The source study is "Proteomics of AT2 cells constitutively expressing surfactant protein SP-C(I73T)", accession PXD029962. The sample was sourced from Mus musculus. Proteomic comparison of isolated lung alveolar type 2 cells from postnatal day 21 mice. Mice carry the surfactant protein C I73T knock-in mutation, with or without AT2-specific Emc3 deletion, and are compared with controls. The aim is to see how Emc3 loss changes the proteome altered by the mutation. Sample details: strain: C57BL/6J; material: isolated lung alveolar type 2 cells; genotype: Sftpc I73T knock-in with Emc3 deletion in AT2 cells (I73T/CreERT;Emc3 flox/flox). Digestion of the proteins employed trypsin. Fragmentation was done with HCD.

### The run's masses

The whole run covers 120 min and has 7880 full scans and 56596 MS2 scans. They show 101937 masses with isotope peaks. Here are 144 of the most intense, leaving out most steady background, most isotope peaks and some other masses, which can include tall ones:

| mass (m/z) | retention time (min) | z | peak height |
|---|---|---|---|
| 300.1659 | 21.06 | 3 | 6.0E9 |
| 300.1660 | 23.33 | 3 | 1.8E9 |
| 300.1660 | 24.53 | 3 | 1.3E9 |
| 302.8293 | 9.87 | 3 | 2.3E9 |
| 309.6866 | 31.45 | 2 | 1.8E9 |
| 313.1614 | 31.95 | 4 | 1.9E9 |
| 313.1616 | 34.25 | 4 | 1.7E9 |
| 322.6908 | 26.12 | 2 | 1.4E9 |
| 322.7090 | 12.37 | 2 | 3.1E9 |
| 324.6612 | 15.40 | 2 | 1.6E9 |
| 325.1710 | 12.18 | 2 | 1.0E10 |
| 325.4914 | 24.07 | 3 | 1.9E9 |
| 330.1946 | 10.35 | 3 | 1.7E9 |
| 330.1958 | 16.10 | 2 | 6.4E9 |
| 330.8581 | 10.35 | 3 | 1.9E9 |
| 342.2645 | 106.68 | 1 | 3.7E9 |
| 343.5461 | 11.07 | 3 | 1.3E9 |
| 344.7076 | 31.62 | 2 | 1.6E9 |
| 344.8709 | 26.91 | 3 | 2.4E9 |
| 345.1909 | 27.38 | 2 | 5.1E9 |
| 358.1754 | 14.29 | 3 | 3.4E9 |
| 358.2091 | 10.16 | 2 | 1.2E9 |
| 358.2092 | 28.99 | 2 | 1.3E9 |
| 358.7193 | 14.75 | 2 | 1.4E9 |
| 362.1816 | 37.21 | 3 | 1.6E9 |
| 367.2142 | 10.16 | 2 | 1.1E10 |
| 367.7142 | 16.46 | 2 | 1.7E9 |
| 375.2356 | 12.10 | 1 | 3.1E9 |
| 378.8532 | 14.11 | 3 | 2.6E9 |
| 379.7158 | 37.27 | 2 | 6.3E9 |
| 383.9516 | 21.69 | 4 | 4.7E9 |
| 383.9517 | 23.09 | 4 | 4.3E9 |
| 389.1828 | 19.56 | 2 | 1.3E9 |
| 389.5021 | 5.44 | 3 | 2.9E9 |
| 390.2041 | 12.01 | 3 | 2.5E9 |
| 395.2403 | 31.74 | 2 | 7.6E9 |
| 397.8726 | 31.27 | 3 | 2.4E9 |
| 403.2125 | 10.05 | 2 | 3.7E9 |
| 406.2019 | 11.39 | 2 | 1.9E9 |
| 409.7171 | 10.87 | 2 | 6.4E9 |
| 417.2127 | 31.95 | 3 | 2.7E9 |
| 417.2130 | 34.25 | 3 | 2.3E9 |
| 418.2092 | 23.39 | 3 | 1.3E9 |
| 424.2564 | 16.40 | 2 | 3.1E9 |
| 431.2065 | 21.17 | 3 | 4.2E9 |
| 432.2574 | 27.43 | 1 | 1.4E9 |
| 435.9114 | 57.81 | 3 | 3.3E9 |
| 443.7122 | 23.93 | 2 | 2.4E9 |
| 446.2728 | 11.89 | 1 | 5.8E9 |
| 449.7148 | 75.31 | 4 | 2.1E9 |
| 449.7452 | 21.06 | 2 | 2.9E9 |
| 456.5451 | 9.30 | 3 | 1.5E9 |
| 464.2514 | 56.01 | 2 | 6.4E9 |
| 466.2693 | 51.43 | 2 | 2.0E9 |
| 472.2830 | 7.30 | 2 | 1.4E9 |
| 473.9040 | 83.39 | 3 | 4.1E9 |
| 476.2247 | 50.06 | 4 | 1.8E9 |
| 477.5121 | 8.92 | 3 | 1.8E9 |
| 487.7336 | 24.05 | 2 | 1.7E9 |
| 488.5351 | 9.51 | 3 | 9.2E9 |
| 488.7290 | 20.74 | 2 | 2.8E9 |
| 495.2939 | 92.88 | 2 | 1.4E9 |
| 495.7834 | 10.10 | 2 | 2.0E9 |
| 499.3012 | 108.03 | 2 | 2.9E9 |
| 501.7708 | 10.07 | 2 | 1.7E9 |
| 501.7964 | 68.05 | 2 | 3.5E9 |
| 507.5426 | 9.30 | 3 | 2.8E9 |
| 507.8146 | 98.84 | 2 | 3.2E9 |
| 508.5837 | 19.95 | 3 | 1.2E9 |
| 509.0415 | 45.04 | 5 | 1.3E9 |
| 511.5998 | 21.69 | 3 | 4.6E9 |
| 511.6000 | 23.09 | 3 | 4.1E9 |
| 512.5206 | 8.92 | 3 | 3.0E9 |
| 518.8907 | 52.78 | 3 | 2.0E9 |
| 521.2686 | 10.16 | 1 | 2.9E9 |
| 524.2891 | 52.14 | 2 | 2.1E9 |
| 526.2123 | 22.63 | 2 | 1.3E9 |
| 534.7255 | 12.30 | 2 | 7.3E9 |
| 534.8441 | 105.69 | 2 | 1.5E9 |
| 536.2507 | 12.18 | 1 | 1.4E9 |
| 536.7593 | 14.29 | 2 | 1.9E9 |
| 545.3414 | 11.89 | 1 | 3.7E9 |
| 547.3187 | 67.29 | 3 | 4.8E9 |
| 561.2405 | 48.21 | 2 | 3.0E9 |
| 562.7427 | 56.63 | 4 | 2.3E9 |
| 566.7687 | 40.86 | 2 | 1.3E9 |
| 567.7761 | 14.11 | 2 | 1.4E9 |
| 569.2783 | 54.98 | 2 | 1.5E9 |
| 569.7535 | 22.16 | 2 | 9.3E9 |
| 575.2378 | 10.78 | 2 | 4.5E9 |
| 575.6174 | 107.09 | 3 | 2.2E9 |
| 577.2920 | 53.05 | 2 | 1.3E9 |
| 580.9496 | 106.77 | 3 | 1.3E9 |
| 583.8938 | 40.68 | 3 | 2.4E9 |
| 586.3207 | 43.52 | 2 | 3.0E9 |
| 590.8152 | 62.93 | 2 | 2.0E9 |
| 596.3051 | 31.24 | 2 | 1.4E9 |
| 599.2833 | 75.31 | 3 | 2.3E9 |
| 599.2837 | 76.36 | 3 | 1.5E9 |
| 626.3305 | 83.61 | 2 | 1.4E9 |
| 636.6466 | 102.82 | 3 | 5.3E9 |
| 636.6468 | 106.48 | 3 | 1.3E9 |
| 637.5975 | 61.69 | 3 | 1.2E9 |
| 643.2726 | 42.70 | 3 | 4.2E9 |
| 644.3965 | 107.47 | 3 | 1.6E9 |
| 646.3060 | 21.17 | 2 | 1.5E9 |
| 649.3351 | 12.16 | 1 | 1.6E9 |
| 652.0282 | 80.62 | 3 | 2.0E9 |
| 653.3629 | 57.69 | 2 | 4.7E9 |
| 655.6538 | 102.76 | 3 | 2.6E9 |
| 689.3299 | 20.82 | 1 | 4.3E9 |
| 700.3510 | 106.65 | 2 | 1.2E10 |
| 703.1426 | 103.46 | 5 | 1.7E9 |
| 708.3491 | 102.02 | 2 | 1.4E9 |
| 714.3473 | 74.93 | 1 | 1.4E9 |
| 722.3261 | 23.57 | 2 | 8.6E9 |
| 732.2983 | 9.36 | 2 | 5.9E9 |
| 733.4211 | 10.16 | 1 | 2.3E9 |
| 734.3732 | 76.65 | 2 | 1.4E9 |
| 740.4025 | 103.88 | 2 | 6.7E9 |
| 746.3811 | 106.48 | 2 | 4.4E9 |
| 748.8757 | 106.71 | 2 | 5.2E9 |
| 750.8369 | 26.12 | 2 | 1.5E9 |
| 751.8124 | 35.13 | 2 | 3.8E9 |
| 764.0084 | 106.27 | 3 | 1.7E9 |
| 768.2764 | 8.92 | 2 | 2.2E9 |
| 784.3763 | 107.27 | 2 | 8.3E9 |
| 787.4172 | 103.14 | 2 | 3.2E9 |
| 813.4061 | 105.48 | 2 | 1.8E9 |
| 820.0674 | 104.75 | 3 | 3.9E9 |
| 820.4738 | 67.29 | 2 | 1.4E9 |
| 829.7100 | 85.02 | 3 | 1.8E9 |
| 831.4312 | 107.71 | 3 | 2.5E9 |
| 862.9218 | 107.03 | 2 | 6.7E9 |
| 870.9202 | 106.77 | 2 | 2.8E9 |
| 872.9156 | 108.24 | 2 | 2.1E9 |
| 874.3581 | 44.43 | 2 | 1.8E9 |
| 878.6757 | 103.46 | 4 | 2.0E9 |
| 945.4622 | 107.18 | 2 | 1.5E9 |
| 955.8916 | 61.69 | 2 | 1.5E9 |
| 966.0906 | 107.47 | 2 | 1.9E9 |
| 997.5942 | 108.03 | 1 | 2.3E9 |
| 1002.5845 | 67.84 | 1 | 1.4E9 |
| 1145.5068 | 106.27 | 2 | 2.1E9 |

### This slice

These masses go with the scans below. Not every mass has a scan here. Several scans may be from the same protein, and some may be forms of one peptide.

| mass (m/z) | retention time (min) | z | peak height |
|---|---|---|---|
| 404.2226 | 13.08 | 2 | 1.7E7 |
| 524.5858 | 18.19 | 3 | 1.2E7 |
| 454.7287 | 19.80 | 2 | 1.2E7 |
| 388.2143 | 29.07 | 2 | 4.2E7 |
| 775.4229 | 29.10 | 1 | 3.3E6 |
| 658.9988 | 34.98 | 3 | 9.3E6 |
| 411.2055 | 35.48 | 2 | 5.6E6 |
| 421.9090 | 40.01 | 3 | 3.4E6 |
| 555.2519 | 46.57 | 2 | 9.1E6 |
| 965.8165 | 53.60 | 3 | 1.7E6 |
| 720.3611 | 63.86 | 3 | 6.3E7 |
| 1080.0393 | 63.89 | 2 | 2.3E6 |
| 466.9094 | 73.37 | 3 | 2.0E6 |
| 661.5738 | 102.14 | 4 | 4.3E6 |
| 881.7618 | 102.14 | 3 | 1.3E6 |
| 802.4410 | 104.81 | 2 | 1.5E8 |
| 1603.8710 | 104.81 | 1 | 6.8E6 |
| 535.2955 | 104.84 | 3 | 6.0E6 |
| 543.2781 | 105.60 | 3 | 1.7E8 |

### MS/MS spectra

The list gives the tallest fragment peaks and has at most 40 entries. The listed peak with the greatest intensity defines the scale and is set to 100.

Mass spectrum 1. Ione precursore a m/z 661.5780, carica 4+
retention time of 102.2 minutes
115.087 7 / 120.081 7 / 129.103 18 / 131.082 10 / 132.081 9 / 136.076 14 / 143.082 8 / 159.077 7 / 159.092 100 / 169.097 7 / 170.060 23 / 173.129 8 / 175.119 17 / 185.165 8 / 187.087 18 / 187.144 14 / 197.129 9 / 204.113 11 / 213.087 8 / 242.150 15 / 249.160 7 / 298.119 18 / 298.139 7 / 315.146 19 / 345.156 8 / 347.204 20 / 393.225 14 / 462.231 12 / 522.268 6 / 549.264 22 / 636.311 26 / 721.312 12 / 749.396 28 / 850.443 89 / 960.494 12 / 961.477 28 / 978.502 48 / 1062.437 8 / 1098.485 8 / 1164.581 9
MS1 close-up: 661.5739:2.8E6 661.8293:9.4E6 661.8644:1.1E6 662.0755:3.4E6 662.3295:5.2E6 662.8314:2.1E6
Assignments:
175.119	y1 +R
347.204	y3 +AT
462.231	y4 +D
549.264	y5 +S
721.312	y7 +GD
1062.437	y10 +PDE
143.082	b2 +AA
242.150	b3 +V
115.087	a2
Best match: AAVLQELATHLHPAEPDEGDSDATR, 90%
Protein: LRAT domain containing 1 (Lratd2, D3YXJ5)

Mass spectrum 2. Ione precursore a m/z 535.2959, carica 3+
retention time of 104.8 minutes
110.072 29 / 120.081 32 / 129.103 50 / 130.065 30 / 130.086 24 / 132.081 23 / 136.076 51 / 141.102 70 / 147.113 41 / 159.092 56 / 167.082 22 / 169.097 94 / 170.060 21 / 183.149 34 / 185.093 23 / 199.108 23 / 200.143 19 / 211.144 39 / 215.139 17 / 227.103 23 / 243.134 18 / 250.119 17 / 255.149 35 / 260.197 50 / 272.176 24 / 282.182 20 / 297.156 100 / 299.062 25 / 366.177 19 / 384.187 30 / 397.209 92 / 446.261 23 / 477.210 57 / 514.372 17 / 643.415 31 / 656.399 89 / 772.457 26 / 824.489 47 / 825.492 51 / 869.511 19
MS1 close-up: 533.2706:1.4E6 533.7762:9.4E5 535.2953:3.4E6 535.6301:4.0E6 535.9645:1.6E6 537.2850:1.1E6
Assignments:
147.113	y1 +K
260.197	y2 +L
446.261	y4 +AD
656.399	y6 +PL
824.489	y8 +PA
129.103	y1-H2O
130.086	y1-NH3
Best match: [Acetyl]-SSPAQPAVPAPLADLK, 90%
Protein: Aldehyde dehydrogenase 1A1 (Aldh1a1, P24549)

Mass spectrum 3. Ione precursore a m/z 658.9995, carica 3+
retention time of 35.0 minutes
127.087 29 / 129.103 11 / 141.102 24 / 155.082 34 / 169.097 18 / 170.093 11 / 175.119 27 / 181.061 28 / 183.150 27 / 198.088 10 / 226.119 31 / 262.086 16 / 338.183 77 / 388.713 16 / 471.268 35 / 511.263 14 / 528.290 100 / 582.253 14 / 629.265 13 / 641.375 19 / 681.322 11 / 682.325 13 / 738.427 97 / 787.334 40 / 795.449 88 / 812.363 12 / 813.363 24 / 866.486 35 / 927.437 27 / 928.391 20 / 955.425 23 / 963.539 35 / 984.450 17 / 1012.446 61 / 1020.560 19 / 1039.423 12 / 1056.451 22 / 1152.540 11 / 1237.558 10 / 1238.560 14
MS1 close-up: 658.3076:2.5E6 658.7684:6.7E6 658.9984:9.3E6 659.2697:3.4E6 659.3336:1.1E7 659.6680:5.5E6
Assignments:
175.119	y1 +R
471.268	y5
528.290	y6 +G
641.375	y7 +I
738.427	y8 +P
795.449	y9 +G
866.486	y10 +A
963.539	y11 +P
1020.560	y12 +G
629.265	b6
787.334	b8 +TG
955.425	b10 +PA
1012.446	b11 +G
1237.558	b14 +PAG
511.263	y6-NH3
582.253	b13-NH3++
984.450	a11
127.087	internal GP-CO
141.102	internal PA-CO
155.082	internal GP
169.097	internal PA
226.119	internal GPA
1238.560	b14 M+1
Best match: NGDRGETGPAGPAGPIGPAGAR, 99%
Protein: Collagen alpha-1(I) chain (Col1a1, P11087)

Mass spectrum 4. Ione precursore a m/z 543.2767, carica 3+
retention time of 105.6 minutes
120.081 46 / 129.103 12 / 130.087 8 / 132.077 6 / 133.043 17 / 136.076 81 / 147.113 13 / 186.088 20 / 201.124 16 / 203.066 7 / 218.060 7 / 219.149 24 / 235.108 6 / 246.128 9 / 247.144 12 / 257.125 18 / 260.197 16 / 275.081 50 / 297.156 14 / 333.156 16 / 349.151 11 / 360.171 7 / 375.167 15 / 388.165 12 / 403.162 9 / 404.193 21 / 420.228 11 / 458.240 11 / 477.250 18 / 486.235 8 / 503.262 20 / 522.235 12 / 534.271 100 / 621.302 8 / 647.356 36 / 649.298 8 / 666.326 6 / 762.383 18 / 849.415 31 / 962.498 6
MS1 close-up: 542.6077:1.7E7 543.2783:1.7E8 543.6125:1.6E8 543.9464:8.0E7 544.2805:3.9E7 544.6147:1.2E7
Assignments:
147.113	y1 +K
260.197	y2 +I
420.228	y3 +C[Carbamidomethyl]
477.250	y4 +G
534.271	y5 +G
647.356	y6 +L
762.383	y7 +D
849.415	y8 +S
962.498	y9 +L
247.144	b2 +VF
503.262	b5 +ANA
666.326	b6 +Y
129.103	y1-H2O
130.087	y1-NH3
486.235	b5-NH3
649.298	b6-NH3
219.149	a2
186.088	internal AN
201.124	internal LS
203.066	internal SD
218.060	internal GC[Carbamidomethyl]
235.108	internal AY
257.125	internal ANA
275.081	internal GGC[Carbamidomethyl]
333.156	internal FAN
349.151	internal NAY
388.165	internal LGGC[Carbamidomethyl]
404.193	internal FANA
120.081	imm(F)
133.043	imm(C(cam))
136.076	imm(Y)
Best match: VFANAYLSDLGGC[Carbamidomethyl]IK, 99%
Protein: Aldehyde dehydrogenase 1A1 (Aldh1a1, P24549)

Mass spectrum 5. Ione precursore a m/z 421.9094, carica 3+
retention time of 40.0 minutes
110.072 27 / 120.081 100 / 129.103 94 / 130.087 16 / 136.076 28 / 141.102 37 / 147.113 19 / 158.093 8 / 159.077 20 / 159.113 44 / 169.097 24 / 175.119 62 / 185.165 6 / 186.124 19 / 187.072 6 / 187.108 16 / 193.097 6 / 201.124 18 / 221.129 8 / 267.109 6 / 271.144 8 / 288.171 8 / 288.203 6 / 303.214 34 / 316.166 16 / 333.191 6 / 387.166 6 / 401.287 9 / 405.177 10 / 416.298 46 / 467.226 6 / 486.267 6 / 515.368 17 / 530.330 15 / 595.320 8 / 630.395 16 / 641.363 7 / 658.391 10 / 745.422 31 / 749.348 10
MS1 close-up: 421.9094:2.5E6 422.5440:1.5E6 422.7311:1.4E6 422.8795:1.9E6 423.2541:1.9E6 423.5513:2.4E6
Assignments:
175.119	y1 +R
303.214	y2 +K
416.298	y3 +I
515.368	y4 +V
630.395	y5 +D
745.422	y6 +D
333.191	b2 +FK[Carbamidomethyl]
749.348	b6
158.093	y1-NH3
316.166	b2-NH3
159.113	internal SV-CO
169.097	internal SV-H2O
187.108	internal SV
120.081	imm(F)
Best match: FK[Carbamidomethyl]SVDDVIKR, 45%; or [Carbamidomethyl]-FKSVDDVIKR, 25%
Protein: Aldehyde dehydrogenase 1A1 (Aldh1a1, P24549), if the peptide is right

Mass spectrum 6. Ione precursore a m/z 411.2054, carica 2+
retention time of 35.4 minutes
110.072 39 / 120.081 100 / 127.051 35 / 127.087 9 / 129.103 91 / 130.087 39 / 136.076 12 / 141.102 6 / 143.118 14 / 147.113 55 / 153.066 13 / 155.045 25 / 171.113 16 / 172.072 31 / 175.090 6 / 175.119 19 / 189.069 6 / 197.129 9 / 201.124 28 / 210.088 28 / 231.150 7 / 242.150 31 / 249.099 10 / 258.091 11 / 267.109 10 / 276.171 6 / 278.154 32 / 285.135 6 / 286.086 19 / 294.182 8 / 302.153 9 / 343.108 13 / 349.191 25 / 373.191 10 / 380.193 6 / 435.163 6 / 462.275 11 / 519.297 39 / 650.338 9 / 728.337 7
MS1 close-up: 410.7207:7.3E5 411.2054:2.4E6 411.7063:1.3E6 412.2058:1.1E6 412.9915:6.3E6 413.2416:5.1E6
Assignments:
147.113	y1 +K
278.154	y2 +M
349.191	y3 +A
462.275	y4 +L
519.297	y5 +G
650.338	y6 +M
172.072	b2 +GN
129.103	y1-H2O
130.087	y1-NH3
155.045	b2-NH3
286.086	b3-NH3
343.108	b4-NH3
242.150	internal GLA
302.153	internal MGL
373.191	internal MGLA
Best match: GNMGLAMK, 99%
Protein: Sterol carrier protein 2 (Scp2, P32020)

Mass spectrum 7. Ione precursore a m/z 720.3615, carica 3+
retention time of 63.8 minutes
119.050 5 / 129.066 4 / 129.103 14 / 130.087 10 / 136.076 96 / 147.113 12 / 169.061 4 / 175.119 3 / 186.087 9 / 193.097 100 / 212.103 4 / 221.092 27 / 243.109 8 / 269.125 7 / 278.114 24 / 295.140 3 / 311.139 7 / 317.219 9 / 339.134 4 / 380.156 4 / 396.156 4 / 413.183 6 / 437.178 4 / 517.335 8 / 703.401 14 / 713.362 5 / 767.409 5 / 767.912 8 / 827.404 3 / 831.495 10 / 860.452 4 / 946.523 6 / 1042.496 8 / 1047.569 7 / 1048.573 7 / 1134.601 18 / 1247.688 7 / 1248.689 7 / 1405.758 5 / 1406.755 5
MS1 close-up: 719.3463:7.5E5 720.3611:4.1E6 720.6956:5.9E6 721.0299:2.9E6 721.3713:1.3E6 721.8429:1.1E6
Assignments:
147.113	y1 +K
317.219	y3 +GI
517.335	y5 +SL
703.401	y7 +GE
831.495	y8 +K
946.523	y9 +D
1047.569	y10 +T
1134.601	y11 +S
1247.688	y12 +L
1405.758	y14 +GT
767.409	y16++ +GA
221.092	b2 +GY
278.114	b3 +G
129.103	y1-H2O
130.087	y1-NH3
193.097	a2
129.066	internal GA
186.087	internal GQ
243.109	internal GQG
136.076	imm(Y)
767.912	y16++ M+1
1048.573	y10 M+1
1248.689	y12 M+1
1406.755	y14 M+1
Best match: GYGYGQGAGTLSTDKGESLGIK, 99%
Protein: Cysteine and glycine-rich protein 1 (Csrp1, P97315)

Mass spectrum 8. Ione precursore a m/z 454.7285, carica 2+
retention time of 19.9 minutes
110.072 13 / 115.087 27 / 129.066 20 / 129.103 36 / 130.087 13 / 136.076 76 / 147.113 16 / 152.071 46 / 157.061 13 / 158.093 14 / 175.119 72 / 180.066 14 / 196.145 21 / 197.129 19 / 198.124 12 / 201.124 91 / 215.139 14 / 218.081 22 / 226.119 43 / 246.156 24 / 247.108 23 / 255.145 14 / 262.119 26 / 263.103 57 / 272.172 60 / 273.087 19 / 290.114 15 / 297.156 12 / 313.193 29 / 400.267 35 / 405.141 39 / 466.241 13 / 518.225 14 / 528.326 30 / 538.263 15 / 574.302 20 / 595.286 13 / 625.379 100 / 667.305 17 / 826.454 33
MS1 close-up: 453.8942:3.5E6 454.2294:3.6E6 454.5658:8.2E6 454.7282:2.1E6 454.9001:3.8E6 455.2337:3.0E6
Assignments:
175.119	y1 +R
246.156	y2 +A
538.263	y4 +YE
667.305	y5 +E
158.093	y1-NH3
136.076	imm(Y)
Best match: QLEYEAR, 95%
Protein: Adenomatous polyposis coli protein (Apc, Q61315)

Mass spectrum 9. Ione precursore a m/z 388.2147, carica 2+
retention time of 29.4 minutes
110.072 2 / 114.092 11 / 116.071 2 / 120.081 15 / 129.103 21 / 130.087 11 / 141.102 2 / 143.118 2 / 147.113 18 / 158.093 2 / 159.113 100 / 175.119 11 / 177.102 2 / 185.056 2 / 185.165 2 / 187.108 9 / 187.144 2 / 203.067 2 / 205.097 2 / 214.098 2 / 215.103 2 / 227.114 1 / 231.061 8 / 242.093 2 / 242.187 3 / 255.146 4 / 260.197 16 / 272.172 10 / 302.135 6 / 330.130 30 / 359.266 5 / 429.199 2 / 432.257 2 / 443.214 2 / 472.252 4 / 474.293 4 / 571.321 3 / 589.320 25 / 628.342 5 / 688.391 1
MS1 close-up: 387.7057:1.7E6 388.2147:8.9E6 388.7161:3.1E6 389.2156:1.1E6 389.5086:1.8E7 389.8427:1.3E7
Assignments:
147.113	y1 +K
260.197	y2 +I
359.266	y3 +V
474.293	y4 +D
589.320	y5 +D
688.391	y6 +V
187.108	b2 +SV
302.135	b3 +D
129.103	y1-H2O
130.087	y1-NH3
242.187	y2-H2O
159.113	a2
203.067	internal DD-CO
215.103	internal VD
231.061	internal DD
330.130	internal VDD
429.199	internal VDDV
443.214	internal DDVI
Best match: SVDDVIK, 99%
Protein: Aldehyde dehydrogenase 1A1 (Aldh1a1, P24549)

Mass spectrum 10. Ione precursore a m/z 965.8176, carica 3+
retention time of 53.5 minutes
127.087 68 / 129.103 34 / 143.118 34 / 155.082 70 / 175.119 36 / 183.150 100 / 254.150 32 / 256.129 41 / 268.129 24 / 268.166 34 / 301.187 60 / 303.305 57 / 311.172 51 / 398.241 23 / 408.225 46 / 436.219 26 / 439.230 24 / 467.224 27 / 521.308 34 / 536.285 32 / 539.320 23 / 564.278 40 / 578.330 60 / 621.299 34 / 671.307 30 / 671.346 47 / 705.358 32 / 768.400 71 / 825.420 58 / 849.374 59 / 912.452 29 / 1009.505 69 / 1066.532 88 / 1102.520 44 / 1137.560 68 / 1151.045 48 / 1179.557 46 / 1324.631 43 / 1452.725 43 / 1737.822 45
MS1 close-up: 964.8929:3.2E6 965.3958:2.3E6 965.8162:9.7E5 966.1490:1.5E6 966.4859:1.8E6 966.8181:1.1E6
Assignments:
175.119	y1 +R
671.346	y7
768.400	y8 +P
825.420	y9 +G
912.452	y10 +S
1009.505	y11 +P
1066.532	y12 +G
1137.560	y13 +A
539.320	b6
254.150	b3-H2O
311.172	b4-H2O
408.225	b5-H2O
521.308	b6-H2O
578.330	b7-H2O
143.118	a2
127.087	internal GP-CO
155.082	internal GP
256.129	internal TGP
268.129	internal GPP[Oxidation]
268.166	internal GPI
436.219	internal PP[Oxidation]GPA
467.224	internal P[Oxidation]GPAGA
Best match: GLTGPIGPP[Oxidation]GPAGAP[Oxidation]GDKGEAGPSGPP[Oxidation]GPTGAR, 30%
Protein: Collagen alpha-1(I) chain (Col1a1, P11087), if the peptide is right

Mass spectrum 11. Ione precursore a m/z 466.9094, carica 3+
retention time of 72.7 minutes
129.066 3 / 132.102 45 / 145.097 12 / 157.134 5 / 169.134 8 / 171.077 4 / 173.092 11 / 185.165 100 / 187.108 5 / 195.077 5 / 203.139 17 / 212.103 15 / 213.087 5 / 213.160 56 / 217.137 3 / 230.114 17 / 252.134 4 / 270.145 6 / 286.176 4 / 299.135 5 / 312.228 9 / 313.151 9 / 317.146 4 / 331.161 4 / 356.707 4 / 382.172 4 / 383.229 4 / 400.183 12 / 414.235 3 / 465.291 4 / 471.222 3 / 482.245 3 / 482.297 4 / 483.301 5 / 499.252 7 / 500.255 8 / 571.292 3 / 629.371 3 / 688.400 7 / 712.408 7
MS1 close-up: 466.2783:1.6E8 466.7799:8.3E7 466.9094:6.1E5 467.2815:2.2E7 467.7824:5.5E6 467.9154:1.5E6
Assignments: no assignments
Best match: unassigned

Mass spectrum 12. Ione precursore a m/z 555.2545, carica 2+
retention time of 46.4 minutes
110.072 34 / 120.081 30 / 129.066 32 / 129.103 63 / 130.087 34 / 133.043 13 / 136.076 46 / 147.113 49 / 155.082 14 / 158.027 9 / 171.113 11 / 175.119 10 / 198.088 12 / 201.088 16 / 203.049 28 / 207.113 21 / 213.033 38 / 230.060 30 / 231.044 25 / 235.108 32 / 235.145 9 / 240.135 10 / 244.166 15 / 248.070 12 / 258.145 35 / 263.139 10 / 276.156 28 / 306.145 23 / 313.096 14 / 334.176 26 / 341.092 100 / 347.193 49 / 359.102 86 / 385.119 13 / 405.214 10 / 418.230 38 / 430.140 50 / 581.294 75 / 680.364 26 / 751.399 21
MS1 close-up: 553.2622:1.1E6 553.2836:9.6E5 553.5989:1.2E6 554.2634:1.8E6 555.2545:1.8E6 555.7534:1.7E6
Assignments:
147.113	y1 +K
276.156	y2 +E
347.193	y3 +A
418.230	y4 +A
581.294	y5 +Y
680.364	y6 +V
751.399	y7 +A
248.070	b2 +C[Carbamidomethyl]S
359.102	b3 +Q[Ammonia-loss]
430.140	b4 +A
129.103	y1-H2O
130.087	y1-NH3
258.145	y2-H2O
230.060	b2-H2O
341.092	b3-H2O
133.043	a1
171.113	internal AV
201.088	internal AE
207.113	internal YA-CO
235.108	internal YA
235.145	internal VY-CO
263.139	internal VY
306.145	internal YAA
334.176	internal AVY
405.214	internal AVYA
136.076	imm(Y)
Best match: C[Carbamidomethyl]SQ[Ammonia-loss]AVYAAEK, 75%
Protein: Cysteine and glycine-rich protein 1 (Csrp1, P97315), if the peptide is right

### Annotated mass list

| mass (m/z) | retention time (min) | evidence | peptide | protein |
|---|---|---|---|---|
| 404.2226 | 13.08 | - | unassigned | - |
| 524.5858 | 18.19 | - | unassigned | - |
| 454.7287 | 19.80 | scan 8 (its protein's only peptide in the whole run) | QLEYEAR | Apc (rests on one peptide) |
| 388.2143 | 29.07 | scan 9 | SVDDVIK | Aldh1a1 |
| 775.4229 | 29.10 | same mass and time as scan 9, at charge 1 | SVDDVIK | Aldh1a1 |
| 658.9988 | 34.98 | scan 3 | NGDRGETGPAGPAGPIGPAGAR | Col1a1 |
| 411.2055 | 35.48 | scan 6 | GNMGLAMK | Scp2 |
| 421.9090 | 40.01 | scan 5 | FK[Carbamidomethyl]SVDDVIKR (only a guess) | Aldh1a1, if the peptide is right |
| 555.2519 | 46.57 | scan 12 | C[Carbamidomethyl]SQ[Ammonia-loss]AVYAAEK (uncertain) | Csrp1, if the peptide is right |
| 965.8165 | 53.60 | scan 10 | GLTGPIGPP[Oxidation]GPAGAP[Oxidation]GDKGEAGPSGPP[Oxidation]GPTGAR (only a guess) | Col1a1, if the peptide is right |
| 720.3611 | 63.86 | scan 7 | GYGYGQGAGTLSTDKGESLGIK | Csrp1 |
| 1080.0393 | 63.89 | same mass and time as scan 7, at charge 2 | GYGYGQGAGTLSTDKGESLGIK | Csrp1 |
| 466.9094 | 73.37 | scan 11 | unassigned | - |
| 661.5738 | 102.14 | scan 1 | AAVLQELATHLHPAEPDEGDSDATR | Lratd2 |
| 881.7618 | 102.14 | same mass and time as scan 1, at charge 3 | AAVLQELATHLHPAEPDEGDSDATR | Lratd2 |
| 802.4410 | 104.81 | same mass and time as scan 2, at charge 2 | [Acetyl]-SSPAQPAVPAPLADLK | Aldh1a1 |
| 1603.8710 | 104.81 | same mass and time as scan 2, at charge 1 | [Acetyl]-SSPAQPAVPAPLADLK | Aldh1a1 |
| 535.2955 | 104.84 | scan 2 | [Acetyl]-SSPAQPAVPAPLADLK | Aldh1a1 |
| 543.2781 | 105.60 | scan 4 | VFANAYLSDLGGC[Carbamidomethyl]IK | Aldh1a1 |

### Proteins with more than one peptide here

- Scans 2, 4 and 9: 3 peptides of Aldehyde dehydrogenase 1A1 (Aldh1a1, P24549). These scans cover residues 2-17, 114-128 and 413-419 of its 501 residues. Scan 5 may belong here too.